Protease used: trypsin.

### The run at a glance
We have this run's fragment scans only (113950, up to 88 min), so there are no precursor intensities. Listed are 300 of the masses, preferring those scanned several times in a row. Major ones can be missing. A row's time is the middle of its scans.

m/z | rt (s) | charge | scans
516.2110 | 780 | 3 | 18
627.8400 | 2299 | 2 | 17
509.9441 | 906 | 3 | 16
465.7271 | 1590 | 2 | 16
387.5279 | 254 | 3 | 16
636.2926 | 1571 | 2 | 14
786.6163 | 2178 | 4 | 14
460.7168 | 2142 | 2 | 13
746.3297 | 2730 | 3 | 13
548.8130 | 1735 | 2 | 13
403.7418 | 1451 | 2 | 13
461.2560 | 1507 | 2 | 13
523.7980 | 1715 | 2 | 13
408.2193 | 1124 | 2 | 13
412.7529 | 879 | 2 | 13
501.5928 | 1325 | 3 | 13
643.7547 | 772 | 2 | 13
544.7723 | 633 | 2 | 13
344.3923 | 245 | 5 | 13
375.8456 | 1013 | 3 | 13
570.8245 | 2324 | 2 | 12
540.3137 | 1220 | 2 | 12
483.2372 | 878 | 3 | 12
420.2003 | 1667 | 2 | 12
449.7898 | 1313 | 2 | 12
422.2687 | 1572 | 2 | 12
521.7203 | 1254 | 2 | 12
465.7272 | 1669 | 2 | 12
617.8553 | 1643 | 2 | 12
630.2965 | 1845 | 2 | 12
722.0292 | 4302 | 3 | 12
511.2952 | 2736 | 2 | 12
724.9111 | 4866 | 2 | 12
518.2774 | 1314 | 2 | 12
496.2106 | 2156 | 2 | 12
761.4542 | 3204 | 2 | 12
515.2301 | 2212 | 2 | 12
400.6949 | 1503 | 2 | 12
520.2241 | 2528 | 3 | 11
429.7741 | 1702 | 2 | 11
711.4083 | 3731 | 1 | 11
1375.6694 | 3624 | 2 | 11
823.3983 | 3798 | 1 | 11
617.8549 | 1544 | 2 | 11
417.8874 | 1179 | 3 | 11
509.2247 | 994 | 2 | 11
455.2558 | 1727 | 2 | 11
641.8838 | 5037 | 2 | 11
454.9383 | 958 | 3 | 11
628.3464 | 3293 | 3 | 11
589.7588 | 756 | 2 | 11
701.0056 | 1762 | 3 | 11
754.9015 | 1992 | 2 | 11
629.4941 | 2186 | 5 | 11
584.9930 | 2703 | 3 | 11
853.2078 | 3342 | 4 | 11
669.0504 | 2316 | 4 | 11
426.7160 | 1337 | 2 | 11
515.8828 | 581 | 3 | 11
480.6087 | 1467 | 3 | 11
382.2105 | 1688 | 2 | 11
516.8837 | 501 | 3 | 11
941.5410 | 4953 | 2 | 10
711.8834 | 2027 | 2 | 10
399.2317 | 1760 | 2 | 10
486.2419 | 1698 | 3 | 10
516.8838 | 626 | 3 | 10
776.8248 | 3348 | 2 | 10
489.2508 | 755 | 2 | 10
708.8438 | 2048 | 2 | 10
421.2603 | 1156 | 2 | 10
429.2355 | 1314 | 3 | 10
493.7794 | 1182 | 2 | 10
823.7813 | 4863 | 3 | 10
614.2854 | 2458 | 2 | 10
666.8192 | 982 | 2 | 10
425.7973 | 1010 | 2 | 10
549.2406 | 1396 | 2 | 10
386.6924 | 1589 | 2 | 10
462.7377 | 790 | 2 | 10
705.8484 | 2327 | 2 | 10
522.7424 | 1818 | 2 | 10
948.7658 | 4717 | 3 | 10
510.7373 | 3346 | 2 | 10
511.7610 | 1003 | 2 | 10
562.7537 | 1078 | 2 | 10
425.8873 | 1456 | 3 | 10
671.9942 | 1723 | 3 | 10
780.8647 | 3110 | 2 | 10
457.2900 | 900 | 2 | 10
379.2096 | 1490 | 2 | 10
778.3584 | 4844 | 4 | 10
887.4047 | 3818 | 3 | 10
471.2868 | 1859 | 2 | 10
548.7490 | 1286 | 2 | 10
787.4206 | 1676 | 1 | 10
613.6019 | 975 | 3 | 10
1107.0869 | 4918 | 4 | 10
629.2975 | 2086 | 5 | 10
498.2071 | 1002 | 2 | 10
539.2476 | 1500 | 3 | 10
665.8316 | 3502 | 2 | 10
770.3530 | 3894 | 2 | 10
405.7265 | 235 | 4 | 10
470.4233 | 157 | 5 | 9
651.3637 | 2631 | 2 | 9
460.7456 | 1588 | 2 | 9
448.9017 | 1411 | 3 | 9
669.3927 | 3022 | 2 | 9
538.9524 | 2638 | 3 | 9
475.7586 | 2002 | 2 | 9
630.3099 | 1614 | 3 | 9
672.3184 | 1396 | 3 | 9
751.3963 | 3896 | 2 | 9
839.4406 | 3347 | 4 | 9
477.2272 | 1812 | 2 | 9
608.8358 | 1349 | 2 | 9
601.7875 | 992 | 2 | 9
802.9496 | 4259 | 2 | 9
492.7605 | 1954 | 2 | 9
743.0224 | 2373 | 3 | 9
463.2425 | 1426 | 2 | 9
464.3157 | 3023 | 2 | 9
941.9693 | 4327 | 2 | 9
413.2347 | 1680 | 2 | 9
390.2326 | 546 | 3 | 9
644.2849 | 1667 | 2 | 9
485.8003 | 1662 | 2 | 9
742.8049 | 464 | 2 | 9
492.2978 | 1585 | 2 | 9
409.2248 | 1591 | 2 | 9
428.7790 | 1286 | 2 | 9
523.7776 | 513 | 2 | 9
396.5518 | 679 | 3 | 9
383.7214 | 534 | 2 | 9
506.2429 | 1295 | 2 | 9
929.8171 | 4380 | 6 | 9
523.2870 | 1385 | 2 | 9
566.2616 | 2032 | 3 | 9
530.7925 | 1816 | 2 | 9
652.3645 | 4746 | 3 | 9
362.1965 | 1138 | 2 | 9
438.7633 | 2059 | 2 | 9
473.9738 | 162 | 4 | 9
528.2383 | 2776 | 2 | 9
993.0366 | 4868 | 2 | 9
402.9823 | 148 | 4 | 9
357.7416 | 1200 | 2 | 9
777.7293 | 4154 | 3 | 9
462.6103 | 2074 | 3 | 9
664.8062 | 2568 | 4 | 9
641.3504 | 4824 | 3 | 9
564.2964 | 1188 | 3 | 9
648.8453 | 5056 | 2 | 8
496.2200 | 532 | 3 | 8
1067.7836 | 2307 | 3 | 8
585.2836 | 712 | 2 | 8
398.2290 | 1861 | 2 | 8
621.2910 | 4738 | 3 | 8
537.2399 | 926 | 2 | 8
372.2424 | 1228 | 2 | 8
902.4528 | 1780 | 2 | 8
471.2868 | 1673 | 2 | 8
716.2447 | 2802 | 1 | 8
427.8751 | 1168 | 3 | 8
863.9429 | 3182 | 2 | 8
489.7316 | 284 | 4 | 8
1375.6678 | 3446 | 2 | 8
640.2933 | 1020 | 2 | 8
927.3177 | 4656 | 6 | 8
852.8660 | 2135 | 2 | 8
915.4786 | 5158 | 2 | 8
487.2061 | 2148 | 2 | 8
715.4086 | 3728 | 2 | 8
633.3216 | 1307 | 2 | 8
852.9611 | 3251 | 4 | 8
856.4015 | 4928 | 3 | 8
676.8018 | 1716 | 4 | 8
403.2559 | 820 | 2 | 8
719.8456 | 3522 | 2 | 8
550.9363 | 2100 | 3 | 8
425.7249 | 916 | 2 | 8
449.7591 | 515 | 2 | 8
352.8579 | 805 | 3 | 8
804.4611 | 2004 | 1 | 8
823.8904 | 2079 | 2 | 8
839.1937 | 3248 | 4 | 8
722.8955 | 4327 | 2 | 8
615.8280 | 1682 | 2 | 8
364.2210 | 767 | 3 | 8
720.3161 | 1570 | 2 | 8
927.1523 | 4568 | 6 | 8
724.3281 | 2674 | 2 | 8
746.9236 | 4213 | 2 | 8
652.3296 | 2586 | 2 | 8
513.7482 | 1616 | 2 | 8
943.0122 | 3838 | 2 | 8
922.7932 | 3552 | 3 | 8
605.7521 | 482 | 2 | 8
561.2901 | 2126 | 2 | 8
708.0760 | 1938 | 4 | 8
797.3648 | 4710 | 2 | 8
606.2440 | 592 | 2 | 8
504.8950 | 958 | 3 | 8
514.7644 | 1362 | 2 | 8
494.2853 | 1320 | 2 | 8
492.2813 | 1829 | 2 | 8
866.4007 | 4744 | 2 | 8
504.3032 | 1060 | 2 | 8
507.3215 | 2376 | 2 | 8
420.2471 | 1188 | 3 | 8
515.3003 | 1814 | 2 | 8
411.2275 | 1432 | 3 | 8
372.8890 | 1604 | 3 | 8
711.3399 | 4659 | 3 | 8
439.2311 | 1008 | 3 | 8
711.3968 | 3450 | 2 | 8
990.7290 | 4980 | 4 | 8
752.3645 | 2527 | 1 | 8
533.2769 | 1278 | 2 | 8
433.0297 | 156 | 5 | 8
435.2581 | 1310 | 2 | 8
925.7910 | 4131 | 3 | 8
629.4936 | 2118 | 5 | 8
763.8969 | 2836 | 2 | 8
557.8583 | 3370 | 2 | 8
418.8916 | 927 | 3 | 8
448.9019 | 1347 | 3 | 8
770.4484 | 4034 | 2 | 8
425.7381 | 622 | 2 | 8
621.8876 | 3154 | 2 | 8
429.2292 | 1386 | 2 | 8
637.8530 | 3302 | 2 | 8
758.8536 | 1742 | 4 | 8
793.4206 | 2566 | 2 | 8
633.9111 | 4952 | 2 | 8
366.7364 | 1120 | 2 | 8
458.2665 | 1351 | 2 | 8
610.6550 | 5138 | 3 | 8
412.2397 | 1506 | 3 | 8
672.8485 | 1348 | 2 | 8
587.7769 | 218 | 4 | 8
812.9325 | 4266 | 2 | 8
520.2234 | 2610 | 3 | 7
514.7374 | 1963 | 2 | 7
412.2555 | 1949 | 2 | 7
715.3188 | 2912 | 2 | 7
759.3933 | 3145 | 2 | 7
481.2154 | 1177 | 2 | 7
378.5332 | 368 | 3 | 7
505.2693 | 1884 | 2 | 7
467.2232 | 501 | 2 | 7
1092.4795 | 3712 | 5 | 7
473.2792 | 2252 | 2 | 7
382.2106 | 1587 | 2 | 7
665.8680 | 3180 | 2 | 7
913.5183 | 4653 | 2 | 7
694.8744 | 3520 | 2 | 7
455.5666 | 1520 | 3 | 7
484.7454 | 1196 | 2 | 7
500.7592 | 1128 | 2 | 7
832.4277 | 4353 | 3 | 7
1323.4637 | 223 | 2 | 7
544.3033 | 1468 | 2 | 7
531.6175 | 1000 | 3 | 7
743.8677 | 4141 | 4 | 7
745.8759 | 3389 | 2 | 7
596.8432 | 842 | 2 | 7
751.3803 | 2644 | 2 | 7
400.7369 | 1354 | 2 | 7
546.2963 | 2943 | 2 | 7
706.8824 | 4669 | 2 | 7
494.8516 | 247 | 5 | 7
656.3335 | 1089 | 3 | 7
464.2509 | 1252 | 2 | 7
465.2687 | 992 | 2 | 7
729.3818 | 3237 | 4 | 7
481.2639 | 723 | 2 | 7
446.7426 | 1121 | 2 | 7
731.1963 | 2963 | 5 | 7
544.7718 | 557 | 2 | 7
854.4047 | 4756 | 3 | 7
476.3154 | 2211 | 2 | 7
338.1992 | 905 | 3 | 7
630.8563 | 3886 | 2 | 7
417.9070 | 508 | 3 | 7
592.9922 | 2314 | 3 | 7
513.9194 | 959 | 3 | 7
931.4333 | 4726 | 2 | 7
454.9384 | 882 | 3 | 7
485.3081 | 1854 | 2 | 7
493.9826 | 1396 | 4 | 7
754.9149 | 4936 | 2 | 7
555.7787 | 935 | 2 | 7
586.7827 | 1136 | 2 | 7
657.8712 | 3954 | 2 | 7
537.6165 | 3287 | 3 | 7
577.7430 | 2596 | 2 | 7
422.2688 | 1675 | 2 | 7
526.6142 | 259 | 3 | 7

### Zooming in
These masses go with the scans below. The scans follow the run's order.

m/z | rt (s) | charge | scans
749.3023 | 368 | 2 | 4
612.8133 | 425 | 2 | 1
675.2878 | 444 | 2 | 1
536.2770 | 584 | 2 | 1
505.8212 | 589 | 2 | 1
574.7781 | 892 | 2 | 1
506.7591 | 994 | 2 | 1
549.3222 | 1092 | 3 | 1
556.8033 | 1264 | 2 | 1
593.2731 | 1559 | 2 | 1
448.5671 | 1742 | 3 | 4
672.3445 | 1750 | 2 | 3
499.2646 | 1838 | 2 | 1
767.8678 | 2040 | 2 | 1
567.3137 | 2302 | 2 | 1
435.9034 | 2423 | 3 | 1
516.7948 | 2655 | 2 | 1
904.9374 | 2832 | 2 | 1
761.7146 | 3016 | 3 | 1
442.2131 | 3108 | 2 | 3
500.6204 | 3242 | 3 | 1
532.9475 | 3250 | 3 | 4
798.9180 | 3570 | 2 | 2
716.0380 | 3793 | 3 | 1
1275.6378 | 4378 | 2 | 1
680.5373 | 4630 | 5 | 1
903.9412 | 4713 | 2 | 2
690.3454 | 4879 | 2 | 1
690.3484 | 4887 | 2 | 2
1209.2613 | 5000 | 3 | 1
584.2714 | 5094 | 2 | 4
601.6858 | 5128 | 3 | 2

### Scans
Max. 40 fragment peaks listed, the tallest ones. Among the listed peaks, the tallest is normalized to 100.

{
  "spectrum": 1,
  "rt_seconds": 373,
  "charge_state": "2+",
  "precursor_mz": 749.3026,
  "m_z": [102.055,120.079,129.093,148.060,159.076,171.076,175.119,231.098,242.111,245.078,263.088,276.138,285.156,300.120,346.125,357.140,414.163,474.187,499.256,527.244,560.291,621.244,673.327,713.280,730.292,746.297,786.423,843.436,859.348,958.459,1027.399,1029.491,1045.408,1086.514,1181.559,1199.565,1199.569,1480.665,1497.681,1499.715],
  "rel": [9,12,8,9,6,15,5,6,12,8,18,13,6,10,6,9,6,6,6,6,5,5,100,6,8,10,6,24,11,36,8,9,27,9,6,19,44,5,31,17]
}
Peaks accounted for: imm E (102.06) | imm F (120.08) | y1 (148.06) | y2-H2O (245.08) | y2 (263.09) | b2 (276.14) | b5 (621.24) | b7-H2O (859.35)
Ranking: {"FQSEEQQQTEDE": "likely, 80%"}

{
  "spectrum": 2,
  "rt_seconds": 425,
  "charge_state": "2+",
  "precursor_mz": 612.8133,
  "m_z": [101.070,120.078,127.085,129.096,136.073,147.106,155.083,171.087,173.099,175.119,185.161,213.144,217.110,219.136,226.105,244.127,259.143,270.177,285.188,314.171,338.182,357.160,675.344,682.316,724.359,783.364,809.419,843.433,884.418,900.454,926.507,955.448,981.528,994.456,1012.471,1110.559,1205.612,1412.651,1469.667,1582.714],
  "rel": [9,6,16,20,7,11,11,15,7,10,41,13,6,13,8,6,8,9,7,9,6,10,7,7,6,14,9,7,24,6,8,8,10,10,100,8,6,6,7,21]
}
Peaks accounted for: y1 (175.12) | y2 (338.18) | y5 (682.32) | y6 (783.36) | y7 (884.42) | y8 (955.45) | y9-H2O (994.46) | y9 (1012.47)
Ranking: {"VIGATTTNEYR": "near certain, 99%"}

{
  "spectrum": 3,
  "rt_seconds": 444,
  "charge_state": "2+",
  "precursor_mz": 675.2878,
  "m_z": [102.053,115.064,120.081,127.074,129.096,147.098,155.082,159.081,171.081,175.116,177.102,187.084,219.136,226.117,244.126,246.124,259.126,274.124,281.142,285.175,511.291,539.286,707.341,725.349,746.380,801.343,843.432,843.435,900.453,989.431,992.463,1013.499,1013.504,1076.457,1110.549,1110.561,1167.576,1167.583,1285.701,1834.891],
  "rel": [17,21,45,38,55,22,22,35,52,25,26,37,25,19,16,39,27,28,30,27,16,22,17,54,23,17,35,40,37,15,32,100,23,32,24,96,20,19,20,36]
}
Peaks accounted for: a2 (246.12) | b2 (274.12) | y6 (801.34) | y8 (989.43) | y9 (1076.46)
Ranking: {"SWSSTSYEM[Oxidation]QK": "very likely, 90%"}

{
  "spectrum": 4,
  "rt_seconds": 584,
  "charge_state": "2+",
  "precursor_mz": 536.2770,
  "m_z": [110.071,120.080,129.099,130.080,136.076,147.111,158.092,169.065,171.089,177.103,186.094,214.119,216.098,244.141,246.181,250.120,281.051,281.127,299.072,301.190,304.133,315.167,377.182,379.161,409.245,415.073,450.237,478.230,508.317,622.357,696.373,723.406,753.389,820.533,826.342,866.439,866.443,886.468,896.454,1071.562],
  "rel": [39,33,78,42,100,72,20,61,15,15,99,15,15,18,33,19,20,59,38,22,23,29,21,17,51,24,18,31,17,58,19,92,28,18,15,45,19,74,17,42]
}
Peaks accounted for: imm Y (136.08) | y1 (147.11) | a2 (158.09) | y2 (246.18) | int TNV (315.17) | int NVY (377.18) | int NYT (379.16) | y3 (409.25) | int YTNV (478.23) | y4 (508.32) | y5 (622.36) | y6 (723.41) | y7 (886.47)
Ranking: {"ANYTNVYVK": "near certain, 99%"}

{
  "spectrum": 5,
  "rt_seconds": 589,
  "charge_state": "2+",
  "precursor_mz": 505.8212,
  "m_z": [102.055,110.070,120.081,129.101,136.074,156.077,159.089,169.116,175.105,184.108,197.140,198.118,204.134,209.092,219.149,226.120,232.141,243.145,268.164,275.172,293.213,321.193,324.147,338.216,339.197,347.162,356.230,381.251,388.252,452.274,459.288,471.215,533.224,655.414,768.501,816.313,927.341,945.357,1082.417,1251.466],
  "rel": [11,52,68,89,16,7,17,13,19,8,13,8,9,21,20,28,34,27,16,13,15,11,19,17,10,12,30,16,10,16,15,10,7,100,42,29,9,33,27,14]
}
Peaks accounted for: y1-H2O (129.10) | y2 (204.13) | b2-NH3 (226.12) | b2 (243.15) | b5-NH3++ (268.16) | y3 (275.17) | b3-H2O (338.22) | b3 (356.23) | int LPVA (381.25) | y4 (388.25) | y5 (459.29) | y7 (655.41) | y8 (768.50)
Ranking: {"NKLPVALAGK": "near certain, 99%"}

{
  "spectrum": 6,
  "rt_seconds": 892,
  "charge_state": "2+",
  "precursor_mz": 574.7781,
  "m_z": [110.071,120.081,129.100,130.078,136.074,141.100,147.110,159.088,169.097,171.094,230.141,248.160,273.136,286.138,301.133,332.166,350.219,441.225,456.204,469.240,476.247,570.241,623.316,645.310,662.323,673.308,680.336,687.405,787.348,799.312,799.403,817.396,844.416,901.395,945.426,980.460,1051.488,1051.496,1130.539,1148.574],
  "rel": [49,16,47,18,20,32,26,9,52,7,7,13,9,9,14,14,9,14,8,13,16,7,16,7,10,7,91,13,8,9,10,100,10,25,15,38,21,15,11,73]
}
Peaks accounted for: imm H (110.07) | imm F (120.08) | imm Y (136.07) | a2 (141.10) | y1 (147.11) | b2 (169.10) | y2 (248.16) | y5 (476.25) | y6 (623.32) | a6 (645.31) | y7-H2O (662.32) | b6 (673.31) | y7 (680.34) | b8 (787.35) | y8 (817.40) | b9 (901.40) | y9 (980.46) | y10 (1051.50)
Ranking: {"PAYHGFGGNTK": "near certain, 99%"}

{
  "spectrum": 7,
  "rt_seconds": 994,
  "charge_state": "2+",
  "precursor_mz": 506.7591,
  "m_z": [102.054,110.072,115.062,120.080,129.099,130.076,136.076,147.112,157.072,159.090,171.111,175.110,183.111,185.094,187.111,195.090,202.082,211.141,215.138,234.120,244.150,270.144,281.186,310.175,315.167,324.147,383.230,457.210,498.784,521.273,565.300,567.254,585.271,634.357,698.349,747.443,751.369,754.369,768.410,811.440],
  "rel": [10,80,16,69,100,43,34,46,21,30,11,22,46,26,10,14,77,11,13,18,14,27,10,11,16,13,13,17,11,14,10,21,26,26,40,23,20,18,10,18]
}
Peaks accounted for: imm Y (136.08) | y1 (147.11) | b2 (202.08) | y2 (310.18) | b3 (315.17) | y3 (457.21) | y4-CH4SO (521.27) | y4-H2O (567.25) | y4 (585.27) | y5-CH4SO (634.36) | y5 (698.35) | y6-CH4SO (747.44) | y6 (811.44)
Ranking: {"SNLLQM[Oxidation]YK": "near certain, 99%"}

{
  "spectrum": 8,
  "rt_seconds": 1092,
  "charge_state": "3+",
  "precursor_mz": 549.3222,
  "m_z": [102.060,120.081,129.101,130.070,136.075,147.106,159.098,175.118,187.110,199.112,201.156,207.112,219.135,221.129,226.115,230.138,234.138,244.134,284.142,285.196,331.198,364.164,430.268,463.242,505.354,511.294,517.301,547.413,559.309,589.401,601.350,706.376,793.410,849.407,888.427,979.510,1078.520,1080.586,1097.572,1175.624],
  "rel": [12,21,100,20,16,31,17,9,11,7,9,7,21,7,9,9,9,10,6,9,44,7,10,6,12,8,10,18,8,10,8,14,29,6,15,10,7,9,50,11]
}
Peaks accounted for: imm F (120.08) | y1-H2O (129.10) | y3 (331.20) | y4 (430.27) | y5 (559.31) | y6 (706.38) | y7 (793.41) | y9 (979.51) | y11 (1175.62)
Ranking: {"KLTKPVSVSFEVPSK": "near certain, 99%"}

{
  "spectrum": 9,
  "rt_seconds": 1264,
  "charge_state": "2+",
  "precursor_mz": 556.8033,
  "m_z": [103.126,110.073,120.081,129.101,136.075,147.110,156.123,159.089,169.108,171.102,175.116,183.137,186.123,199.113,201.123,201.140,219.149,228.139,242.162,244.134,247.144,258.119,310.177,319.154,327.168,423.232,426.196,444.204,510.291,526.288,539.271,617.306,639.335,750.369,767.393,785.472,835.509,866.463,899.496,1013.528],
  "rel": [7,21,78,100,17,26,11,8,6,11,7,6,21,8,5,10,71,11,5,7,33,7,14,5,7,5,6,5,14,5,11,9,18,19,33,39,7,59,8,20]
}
Peaks accounted for: imm F (120.08) | y1-H2O (129.10) | imm Y (136.08) | y1 (147.11) | int SI (201.12) | a2 (219.15) | b2 (247.14) | y2 (310.18) | y4 (510.29) | y5 (639.34) | y6-NH3 (750.37) | y6 (767.39) | y7 (866.46) | y8 (1013.53)
Ranking: {"VFVQESIYK": "near certain, 99%"}

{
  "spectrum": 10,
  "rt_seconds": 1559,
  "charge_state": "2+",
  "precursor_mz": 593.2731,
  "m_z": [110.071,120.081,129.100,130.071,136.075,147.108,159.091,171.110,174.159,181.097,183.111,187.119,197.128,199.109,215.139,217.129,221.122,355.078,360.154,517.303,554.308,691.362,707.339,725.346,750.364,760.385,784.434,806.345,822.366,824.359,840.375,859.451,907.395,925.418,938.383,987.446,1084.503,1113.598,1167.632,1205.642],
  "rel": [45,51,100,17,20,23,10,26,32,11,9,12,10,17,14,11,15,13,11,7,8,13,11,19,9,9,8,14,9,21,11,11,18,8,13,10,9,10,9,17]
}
Peaks accounted for: imm H (110.07) | imm F (120.08) | a2 (171.11) | b2-H2O (181.10) | int TI-H2O (197.13) | b2 (199.11) | int TI (215.14) | int PFD (360.15) | y6-H2O (707.34) | y6 (725.35) | b7-H2O (806.35) | y7-H2O (822.37) | b7 (824.36) | y7 (840.38) | b8-H2O (907.40) | b8 (925.42) | y8 (987.45) | y9 (1084.50)
Ranking: {"TPFDPEHTIE": "near certain, 99%"}

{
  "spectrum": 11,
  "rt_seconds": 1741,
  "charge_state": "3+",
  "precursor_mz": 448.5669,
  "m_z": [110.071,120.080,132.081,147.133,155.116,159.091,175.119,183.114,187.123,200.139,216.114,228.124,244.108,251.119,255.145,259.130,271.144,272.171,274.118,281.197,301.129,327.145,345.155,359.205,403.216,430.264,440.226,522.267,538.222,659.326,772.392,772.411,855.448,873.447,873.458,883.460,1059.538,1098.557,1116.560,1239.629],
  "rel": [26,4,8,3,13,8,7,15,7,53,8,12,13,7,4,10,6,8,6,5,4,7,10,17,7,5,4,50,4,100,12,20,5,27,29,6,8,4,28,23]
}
Peaks accounted for: imm H (110.07) | imm W (159.09) | y1 (175.12) | a2 (200.14) | int GW-CO (216.11) | int GW (244.11) | y2-NH3 (255.15) | y2 (272.17) | int HY (301.13) | int GWT-H2O (327.15) | int GWT (345.16) | y3 (359.21) | y4 (522.27) | y5 (659.33) | y6 (772.41) | y7-H2O (855.45) | y7 (873.46) | y8 (1059.54) | y9-H2O (1098.56) | y9 (1116.56)
Ranking: {"NLGWTIHYSPR": "near certain, 99%"}

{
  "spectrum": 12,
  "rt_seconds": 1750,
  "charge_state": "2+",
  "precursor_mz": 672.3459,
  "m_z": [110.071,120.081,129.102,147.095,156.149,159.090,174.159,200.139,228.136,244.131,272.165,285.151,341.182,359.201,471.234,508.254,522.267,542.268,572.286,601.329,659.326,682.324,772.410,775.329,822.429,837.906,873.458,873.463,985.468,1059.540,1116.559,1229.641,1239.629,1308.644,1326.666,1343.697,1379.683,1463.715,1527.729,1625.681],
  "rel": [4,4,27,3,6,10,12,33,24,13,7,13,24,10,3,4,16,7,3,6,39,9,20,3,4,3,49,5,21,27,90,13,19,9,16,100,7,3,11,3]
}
Same neutral mass as scan 11, at another charge and at about the same time. Recurring here: scan 11's y3, y4, y5, y6, y7, y8 and y9.
Peaks accounted for: imm H (110.07) | imm W (159.09) | a2 (200.14) | b2 (228.14) | y3 (359.20) | b4 (471.23) | y4 (522.27) | b5 (572.29) | y5 (659.33) | y6 (772.41) | b7 (822.43) | y7 (873.46) | y8 (1059.54) | y9 (1116.56) | y10 (1229.64)
Ranking: {"NLGWTIHYSPR": "near certain, 99%"}

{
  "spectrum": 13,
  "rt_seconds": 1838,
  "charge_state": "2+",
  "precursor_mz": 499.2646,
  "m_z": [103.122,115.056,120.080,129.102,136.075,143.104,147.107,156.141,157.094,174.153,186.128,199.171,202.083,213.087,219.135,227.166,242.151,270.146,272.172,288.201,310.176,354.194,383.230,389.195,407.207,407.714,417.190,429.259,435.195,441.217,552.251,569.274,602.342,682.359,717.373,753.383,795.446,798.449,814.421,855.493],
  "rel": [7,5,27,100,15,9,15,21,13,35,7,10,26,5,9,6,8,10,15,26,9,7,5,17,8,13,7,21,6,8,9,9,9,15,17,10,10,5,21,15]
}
Peaks accounted for: y1-H2O (129.10) | imm Y (136.08) | b2 (202.08) | y2 (310.18) | y3 (441.22) | y4-NH3 (552.25) | y4 (569.27) | y5 (682.36) | y6 (795.45)
Ranking: {"SNLLQMYK picked at isotope +1": "near certain, 99%"}

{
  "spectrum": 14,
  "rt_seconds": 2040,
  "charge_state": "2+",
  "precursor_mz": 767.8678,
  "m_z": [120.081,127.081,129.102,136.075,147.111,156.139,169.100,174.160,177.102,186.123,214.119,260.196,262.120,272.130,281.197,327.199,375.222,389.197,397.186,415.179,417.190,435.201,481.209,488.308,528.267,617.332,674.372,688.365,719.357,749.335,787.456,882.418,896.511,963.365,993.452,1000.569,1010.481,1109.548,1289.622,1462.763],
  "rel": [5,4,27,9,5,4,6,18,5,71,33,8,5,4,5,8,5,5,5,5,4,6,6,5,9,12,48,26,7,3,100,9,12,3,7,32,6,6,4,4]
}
Peaks accounted for: imm F (120.08) | y1-H2O (129.10) | imm Y (136.08) | y1 (147.11) | a2 (177.10) | b3 (262.12) | y7 (719.36) | y8 (882.42) | y9-NH3 (993.45) | y9 (1010.48) | y10 (1109.55)
Ranking: {"GFGYVQYGSIEDAK picked at isotope +1": "very likely, 90%"}

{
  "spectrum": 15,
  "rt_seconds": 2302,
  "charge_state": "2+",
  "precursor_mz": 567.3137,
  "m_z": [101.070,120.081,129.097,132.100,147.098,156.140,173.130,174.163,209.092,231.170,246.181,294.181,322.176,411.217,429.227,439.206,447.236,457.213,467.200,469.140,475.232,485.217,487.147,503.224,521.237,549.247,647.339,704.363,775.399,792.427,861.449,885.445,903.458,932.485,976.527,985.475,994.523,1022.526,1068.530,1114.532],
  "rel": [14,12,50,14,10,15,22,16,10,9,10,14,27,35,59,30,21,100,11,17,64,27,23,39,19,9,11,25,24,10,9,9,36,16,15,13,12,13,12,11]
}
Peaks accounted for: imm Q (101.07) | imm F (120.08) | y1 (132.10) | y2 (231.17) | b5 (647.34) | b6 (704.36) | b7 (775.40) | b8-H2O (885.45) | b8 (903.46)
Ranking: {"KFEEIGAQVL": "near certain, 99%"}

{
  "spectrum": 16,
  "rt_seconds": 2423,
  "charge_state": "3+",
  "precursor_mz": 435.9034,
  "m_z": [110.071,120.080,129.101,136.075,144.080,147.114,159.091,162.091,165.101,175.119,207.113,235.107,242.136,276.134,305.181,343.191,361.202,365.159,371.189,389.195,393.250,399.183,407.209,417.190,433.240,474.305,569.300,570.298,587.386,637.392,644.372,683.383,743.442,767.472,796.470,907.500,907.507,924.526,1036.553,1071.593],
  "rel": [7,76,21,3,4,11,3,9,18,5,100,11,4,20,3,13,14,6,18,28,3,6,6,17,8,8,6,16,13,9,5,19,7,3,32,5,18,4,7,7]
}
Peaks accounted for: imm H (110.07) | imm F (120.08) | y1-H2O (129.10) | y1 (147.11) | a2 (207.11) | b2 (235.11) | int FQ (276.13) | y3 (305.18) | y4 (433.24) | y5 (570.30) | y6 (683.38) | y7 (796.47) | y8-NH3 (907.50) | y8 (924.53) | y9 (1071.59)
Ranking: {"SFFQLIHQGTK": "toss-up, 50%", "SFFQLLHQGTK": "toss-up, 50%"}
Leucine and isoleucine cannot be told apart here.

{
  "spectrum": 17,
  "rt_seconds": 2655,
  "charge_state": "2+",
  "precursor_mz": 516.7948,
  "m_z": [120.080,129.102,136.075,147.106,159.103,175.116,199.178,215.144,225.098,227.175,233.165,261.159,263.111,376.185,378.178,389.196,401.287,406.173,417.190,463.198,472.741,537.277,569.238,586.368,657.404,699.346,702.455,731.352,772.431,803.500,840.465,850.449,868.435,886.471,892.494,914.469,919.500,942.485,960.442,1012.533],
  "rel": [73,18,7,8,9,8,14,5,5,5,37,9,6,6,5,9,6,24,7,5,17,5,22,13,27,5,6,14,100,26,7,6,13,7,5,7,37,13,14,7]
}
Peaks accounted for: imm F (120.08) | y1 (175.12) | int IL (227.18) | a2 (233.17) | b2 (261.16) | b3 (376.19) | y3 (401.29) | y5 (586.37) | y6 (657.40) | y7 (772.43) | b8-H2O (840.47) | y8 (919.50)
Ranking: {"LFDANAILR": "near certain, 99%"}

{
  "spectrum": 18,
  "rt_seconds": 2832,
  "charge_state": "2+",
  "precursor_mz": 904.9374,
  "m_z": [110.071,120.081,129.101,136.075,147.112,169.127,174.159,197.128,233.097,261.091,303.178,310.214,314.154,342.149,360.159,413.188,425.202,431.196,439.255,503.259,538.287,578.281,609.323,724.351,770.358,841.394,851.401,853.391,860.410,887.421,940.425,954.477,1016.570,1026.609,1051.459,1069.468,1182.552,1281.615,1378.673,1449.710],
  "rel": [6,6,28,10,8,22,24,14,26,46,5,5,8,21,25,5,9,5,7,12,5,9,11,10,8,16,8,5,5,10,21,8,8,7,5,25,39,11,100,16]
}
Peaks accounted for: y1-H2O (129.10) | imm Y (136.08) | y1 (147.11) | int PV (197.13) | a2 (233.10) | b2 (261.09) | int PVL (310.21) | b3-H2O (342.15) | b3 (360.16) | b4-H2O (413.19) | y3 (425.20) | b4 (431.20) | int PVLE (439.26) | y4 (538.29) | y5 (609.32) | y6 (724.35) | y7 (853.39) | y8 (940.43) | y9-H2O (1051.46) | y9 (1069.47) | y10 (1182.55) | y11 (1281.62) | y12 (1378.67) | y13 (1449.71)
Ranking: {"EMVAPVLESEDALYDK": "near certain, 99%"}

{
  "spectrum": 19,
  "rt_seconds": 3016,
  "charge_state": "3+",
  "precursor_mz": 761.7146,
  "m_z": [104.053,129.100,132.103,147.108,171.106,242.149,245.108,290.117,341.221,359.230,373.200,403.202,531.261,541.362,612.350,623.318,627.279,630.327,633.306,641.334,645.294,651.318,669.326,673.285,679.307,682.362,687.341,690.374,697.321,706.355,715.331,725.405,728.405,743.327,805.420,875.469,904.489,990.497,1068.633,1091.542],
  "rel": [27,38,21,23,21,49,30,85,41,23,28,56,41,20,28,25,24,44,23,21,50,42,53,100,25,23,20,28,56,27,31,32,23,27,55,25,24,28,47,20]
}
Peaks accounted for: b11-NH3++ (531.26) | b7 (706.36) | y6 (728.41) | b8 (805.42) | y7 (875.47) | b9 (904.49) | y8 (990.50) | y9 (1091.54)
Ranking: {"LPAHN[Deamidated]TAVVSSNTDFAFSLYK": "likely, 80%"}

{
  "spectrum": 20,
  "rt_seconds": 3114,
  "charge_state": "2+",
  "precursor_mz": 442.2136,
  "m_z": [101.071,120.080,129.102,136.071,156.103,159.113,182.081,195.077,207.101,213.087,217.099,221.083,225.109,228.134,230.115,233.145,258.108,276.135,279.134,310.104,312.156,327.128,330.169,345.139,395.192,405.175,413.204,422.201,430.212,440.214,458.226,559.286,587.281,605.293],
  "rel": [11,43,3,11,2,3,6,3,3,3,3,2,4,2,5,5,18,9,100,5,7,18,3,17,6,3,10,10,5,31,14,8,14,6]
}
Peaks accounted for: a1 (101.07) | imm F (120.08) | y1 (182.08) | a2 (230.12) | b2 (258.11) | y2 (279.13) | int ESL-H2O (312.16) | b3-H2O (327.13) | int ESL (330.17) | b3 (345.14) | b4-H2O (440.21) | b4 (458.23) | b5-H2O (587.28) | b5 (605.29)
Ranking: {"QESLFPY": "very likely, 95%"}

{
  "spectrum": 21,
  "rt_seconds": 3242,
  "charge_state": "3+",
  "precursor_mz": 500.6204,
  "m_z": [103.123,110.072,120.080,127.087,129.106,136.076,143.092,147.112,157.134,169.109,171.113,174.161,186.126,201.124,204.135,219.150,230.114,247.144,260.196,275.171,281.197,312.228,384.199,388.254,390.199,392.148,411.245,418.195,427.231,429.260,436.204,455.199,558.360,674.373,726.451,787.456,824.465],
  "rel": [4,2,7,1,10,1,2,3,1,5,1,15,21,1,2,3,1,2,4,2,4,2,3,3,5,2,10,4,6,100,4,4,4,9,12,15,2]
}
Peaks accounted for: imm F (120.08) | y1 (147.11) | y2 (204.14) | y3 (275.17) | b3 (312.23) | y4 (388.25) | y6 (558.36) | y8 (726.45)
Ranking: {"VIVFEDAPAGILAGK": "very likely, 90%"}

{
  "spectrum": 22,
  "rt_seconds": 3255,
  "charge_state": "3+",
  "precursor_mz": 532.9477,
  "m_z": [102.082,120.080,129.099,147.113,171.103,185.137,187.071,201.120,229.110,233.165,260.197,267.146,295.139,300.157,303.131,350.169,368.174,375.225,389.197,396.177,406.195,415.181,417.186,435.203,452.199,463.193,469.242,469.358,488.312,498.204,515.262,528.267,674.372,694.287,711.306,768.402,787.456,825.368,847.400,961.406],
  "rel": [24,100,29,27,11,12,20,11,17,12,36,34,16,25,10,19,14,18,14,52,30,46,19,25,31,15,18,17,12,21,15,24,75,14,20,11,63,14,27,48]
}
Peaks accounted for: imm F (120.08) | y1 (147.11) | y2 (260.20) | a2 (267.15) | int IGE (300.16) | int STN (303.13) | y3 (375.23) | int GEID (415.18) | y4 (488.31) | y6 (674.37) | b6-NH3 (694.29) | b6 (711.31) | y7 (787.46)
Ranking: {"FFSTNNVIGEIDIK": "near certain, 99%"}

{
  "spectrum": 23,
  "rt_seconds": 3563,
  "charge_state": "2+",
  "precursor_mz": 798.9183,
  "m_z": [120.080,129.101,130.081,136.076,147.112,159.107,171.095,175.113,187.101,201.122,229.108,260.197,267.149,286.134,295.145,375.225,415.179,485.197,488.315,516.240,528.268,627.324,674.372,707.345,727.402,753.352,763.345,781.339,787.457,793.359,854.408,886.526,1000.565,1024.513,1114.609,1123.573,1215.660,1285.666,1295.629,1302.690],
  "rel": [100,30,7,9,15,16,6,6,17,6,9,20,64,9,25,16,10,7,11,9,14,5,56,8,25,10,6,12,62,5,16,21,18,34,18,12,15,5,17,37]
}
The same neutral mass as scan 22, in a different charge state, but 5 min later. Recurring here: scan 22's y1, y2, y3, y6 and y7.
Peaks accounted for: imm F (120.08) | y1 (147.11) | y2 (260.20) | a2 (267.15) | b2 (295.15) | y3 (375.23) | int GEID (415.18) | y6 (674.37) | y7 (787.46) | b7-NH3 (793.36) | y8 (886.53) | y9 (1000.57) | y10 (1114.61) | y11 (1215.66) | y12-NH3 (1285.67) | y12 (1302.69)
Ranking: {"FFSTNNVIGEIDIK": "near certain, 99%"}

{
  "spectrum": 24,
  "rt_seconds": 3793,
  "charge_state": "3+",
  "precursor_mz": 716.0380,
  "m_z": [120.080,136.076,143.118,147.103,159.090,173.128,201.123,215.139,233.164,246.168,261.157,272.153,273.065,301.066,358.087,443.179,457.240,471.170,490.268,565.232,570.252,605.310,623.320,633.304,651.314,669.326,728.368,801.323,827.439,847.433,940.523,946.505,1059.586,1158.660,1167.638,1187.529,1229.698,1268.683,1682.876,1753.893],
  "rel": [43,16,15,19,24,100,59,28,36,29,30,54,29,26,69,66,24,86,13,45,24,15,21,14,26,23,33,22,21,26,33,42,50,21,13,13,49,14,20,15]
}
Peaks accounted for: imm F (120.08) | a2 (233.16) | b2 (261.16) | y4 (490.27) | y6 (728.37) | y7 (827.44) | y8 (940.52) | y10 (1167.64) | y11 (1268.68) | y15 (1682.88) | y16 (1753.89)
Ranking: {"FLMAN[Deamidated]GELTNILVHTDVTR picked at isotope +1": "very likely, 85%"}

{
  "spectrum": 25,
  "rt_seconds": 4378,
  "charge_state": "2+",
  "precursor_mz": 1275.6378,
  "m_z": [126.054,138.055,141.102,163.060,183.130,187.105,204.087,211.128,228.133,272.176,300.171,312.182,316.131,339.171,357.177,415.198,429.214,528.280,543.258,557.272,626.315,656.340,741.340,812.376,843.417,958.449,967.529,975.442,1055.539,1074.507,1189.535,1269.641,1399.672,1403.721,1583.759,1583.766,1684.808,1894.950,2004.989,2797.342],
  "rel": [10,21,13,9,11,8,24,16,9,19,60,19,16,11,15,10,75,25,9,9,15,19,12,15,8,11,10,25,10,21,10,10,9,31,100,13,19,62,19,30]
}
Peaks accounted for: int VQ (228.13) | a2 (272.18) | b2 (300.17) | int WE (316.13) | int EVQ (357.18) | int WEV (415.20) | b3 (429.21) | b4 (528.28) | int WEVQ (543.26) | y6 (626.32) | b5 (656.34) | y7 (741.34) | y8 (812.38) | b8 (967.53) | y9 (975.44) | y10 (1074.51) | y11 (1189.54) | y13 (1399.67) | y15 (1583.76) | y16 (1684.81) | y18 (1894.95) | y19-H2O (2004.99)
Ranking: {"LWEVQPLTPSPLDVYADYASASK": "near certain, 99%"}

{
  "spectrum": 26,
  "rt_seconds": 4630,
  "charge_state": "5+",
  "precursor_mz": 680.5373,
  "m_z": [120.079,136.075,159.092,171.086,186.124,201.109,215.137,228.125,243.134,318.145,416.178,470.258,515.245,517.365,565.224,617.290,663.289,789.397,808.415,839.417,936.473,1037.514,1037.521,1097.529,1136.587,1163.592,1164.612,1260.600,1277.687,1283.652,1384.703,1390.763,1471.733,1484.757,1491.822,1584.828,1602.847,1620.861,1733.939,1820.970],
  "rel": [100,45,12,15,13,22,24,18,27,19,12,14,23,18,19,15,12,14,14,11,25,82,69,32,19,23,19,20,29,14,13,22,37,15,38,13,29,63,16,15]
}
Peaks accounted for: imm F (120.08) | imm Y (136.08) | a2 (215.14) | b2 (243.13) | b4 (470.26) | y7 (839.42) | y9 (1037.51) | y10 (1136.59) | y11 (1283.65) | y12 (1384.70) | y13 (1471.73) | y14 (1584.83)
Ranking: {"IELNIVDGFDHSYYFISTFVPTHAEFHAK picked at isotope +1": "very likely, 90%"}

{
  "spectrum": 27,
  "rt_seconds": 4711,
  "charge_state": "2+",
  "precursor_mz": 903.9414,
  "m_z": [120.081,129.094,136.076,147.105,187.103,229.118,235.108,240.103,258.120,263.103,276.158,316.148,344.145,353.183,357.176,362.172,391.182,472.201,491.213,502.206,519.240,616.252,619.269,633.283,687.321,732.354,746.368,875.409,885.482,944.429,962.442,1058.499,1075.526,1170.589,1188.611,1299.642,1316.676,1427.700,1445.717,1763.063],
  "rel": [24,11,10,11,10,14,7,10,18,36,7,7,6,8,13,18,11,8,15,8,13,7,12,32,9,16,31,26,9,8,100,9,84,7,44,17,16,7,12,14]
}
Peaks accounted for: imm F (120.08) | int VE (229.12) | a2 (235.11) | b2 (263.10) | y2 (276.16) | int DVE (344.15) | int VEQ (357.18) | b3 (362.17) | y3 (391.18) | int DVEQ (472.20) | b4 (491.21) | y4 (519.24) | y5-NH3 (616.25) | b5 (619.27) | y5 (633.28) | b6 (732.35) | y6 (746.37) | y7 (875.41) | y8-H2O (944.43) | y8 (962.44) | y9-NH3 (1058.50) | y9 (1075.53) | y10-H2O (1170.59) | y10 (1188.61) | y11-NH3 (1299.64) | y11 (1316.68) | y12-H2O (1427.70) | y12 (1445.72)
Ranking: {"FDVEQLLSELNQDEK": "near certain, 99%"}

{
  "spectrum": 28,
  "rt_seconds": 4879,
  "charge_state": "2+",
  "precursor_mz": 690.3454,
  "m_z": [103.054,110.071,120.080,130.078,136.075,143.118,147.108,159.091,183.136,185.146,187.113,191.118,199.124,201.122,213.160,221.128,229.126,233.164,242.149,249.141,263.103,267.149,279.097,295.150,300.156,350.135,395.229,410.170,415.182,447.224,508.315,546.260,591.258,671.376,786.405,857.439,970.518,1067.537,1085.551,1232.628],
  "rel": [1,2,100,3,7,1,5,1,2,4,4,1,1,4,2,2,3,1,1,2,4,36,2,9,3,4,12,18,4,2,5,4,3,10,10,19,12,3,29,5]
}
Peaks accounted for: imm F (120.08) | imm Y (136.08) | int FD (263.10) | a2 (267.15) | int DY (279.10) | b2 (295.15) | int DLA (300.16) | int ADY (350.14) | y3 (395.23) | b3 (410.17) | int DLAD (415.18) | int FDLA (447.22) | y4 (508.32) | y5 (671.38) | y6 (786.41) | y7 (857.44) | y8 (970.52) | y9-H2O (1067.54) | y9 (1085.55) | y10 (1232.63)
Ranking: {"FFDLADYLTFK": "near certain, 99%"}

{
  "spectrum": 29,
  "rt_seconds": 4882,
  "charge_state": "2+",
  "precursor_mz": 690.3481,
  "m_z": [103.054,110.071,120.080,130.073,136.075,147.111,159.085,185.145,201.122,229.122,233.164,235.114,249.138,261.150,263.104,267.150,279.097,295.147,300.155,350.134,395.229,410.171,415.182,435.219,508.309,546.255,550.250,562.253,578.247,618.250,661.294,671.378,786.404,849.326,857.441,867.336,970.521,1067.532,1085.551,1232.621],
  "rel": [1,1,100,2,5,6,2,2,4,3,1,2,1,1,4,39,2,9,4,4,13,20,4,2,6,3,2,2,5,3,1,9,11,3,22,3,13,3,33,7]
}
The same precursor as scan 28 and at about the same time. Recurring here: scan 28's y3, y4, y5, y6, y7, y8, y9 and y10.
Peaks accounted for: imm F (120.08) | imm Y (136.08) | y1 (147.11) | int FD (263.10) | a2 (267.15) | int DY (279.10) | b2 (295.15) | int DLA (300.16) | int ADY (350.13) | y3 (395.23) | b3 (410.17) | int DLAD (415.18) | y4 (508.31) | y5 (671.38) | y6 (786.40) | y7 (857.44) | y8 (970.52) | y9-H2O (1067.53) | y9 (1085.55) | y10 (1232.62)
Ranking: {"FFDLADYLTFK": "near certain, 99%"}

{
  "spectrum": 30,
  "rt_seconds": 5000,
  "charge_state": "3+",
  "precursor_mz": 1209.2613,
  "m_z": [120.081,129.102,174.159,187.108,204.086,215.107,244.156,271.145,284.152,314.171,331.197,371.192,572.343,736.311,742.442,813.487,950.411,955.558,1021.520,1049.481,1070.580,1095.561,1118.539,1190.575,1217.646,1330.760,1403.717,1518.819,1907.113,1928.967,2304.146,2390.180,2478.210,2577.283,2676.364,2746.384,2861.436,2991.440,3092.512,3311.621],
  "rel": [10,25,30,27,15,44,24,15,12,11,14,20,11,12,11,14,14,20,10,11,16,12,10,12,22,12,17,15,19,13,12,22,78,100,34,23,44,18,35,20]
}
Peaks accounted for: imm F (120.08) | y1-H2O (129.10) | a2 (187.11) | b2 (215.11) | b3 (314.17) | y3 (331.20) | b4 (371.19) | y5 (572.34) | y7 (742.44) | y8 (813.49) | b9 (950.41) | y10 (955.56) | y20++ (1021.52) | b10 (1049.48) | y11 (1070.58) | y12 (1217.65) | y15 (1518.82) | y19 (1928.97) | y22 (2304.15) | y24 (2478.21) | y25 (2577.28) | y26 (2676.36) | y29 (2991.44) | y30 (3092.51)
Ranking: {"DVVGYTEDAVVSSDFLGDTHSTIFDAAAGIQLSPK": "near certain, 99%"}

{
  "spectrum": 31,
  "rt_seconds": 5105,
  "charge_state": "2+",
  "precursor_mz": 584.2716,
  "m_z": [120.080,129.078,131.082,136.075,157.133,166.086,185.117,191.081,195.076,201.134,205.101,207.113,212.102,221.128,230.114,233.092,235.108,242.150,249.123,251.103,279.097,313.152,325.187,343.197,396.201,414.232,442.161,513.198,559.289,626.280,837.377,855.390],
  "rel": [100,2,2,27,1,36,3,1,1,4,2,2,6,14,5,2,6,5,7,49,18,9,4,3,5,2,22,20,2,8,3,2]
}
Peaks accounted for: imm F (120.08) | imm Y (136.08) | y1 (166.09) | int YA-CO (207.11) | int QT-H2O (212.10) | int TF-CO (221.13) | int QT (230.11) | int YA (235.11) | int LQ (242.15) | int TF (249.12) | a2 (251.10) | b2 (279.10) | y2 (313.15) | int LQT-H2O (325.19) | int LQT (343.20) | int ALQT (414.23) | b3 (442.16) | b4 (513.20) | b5 (626.28) | b7-H2O (837.38) | b7 (855.39)
Ranking: {"DYYALQTFF": "near certain, 99%"}

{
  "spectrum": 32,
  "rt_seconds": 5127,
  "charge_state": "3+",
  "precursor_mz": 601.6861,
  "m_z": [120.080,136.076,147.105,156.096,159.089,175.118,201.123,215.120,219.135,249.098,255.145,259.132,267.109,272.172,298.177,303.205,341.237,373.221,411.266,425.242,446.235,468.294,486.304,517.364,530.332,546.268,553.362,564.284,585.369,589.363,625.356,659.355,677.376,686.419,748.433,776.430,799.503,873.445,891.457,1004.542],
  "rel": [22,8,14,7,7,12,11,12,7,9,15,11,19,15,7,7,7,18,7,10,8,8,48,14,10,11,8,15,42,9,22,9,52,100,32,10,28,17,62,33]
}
Peaks accounted for: y1 (175.12) | int SL (201.12) | b2-H2O (249.10) | y2-NH3 (255.15) | b2 (267.11) | y2 (272.17) | int PSL (298.18) | y3 (373.22) | b8++ (446.24) | y4-H2O (468.29) | y4 (486.30) | b5-H2O (546.27) | y5 (585.37) | int PSLLVD (625.36) | b6-H2O (659.36) | y6 (686.42) | a7 (748.43) | b7 (776.43) | y7 (799.50) | b8-H2O (873.45) | b8 (891.46) | b9 (1004.54)
Ranking: {"EHPSLLVDLLTVLTPR": "near certain, 99%"}

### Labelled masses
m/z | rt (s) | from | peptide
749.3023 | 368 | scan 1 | FQSEEQQQTEDE (uncertain)
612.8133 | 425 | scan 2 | VIGATTTNEYR
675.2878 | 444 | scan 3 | SWSSTSYEM[Oxidation]QK
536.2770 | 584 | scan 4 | ANYTNVYVK
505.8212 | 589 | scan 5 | NKLPVALAGK
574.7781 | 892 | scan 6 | PAYHGFGGNTK
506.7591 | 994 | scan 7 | SNLLQM[Oxidation]YK
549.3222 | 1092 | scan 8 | KLTKPVSVSFEVPSK
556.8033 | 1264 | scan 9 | VFVQESIYK
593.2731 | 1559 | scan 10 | TPFDPEHTIE
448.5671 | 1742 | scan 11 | NLGWTIHYSPR
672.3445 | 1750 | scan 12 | NLGWTIHYSPR
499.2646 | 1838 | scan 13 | SNLLQMYK picked at isotope +1
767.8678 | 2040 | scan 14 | GFGYVQYGSIEDAK picked at isotope +1
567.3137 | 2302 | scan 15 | KFEEIGAQVL
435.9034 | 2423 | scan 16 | SFFQLIHQGTK (I or L uncertain)
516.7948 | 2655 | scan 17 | LFDANAILR
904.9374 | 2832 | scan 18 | EMVAPVLESEDALYDK
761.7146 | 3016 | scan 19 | LPAHN[Deamidated]TAVVSSNTDFAFSLYK (uncertain)
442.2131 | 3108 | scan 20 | QESLFPY
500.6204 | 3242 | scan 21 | VIVFEDAPAGILAGK
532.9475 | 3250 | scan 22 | FFSTNNVIGEIDIK
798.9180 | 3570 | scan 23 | FFSTNNVIGEIDIK
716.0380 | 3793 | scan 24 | FLMAN[Deamidated]GELTNILVHTDVTR picked at isotope +1
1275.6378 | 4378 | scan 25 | LWEVQPLTPSPLDVYADYASASK
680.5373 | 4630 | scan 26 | IELNIVDGFDHSYYFISTFVPTHAEFHAK picked at isotope +1
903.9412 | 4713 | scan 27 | FDVEQLLSELNQDEK
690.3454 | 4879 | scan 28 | FFDLADYLTFK
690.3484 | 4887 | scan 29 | FFDLADYLTFK
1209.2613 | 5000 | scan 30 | DVVGYTEDAVVSSDFLGDTHSTIFDAAAGIQLSPK
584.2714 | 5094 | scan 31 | DYYALQTFF
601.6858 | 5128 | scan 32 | EHPSLLVDLLTVLTPR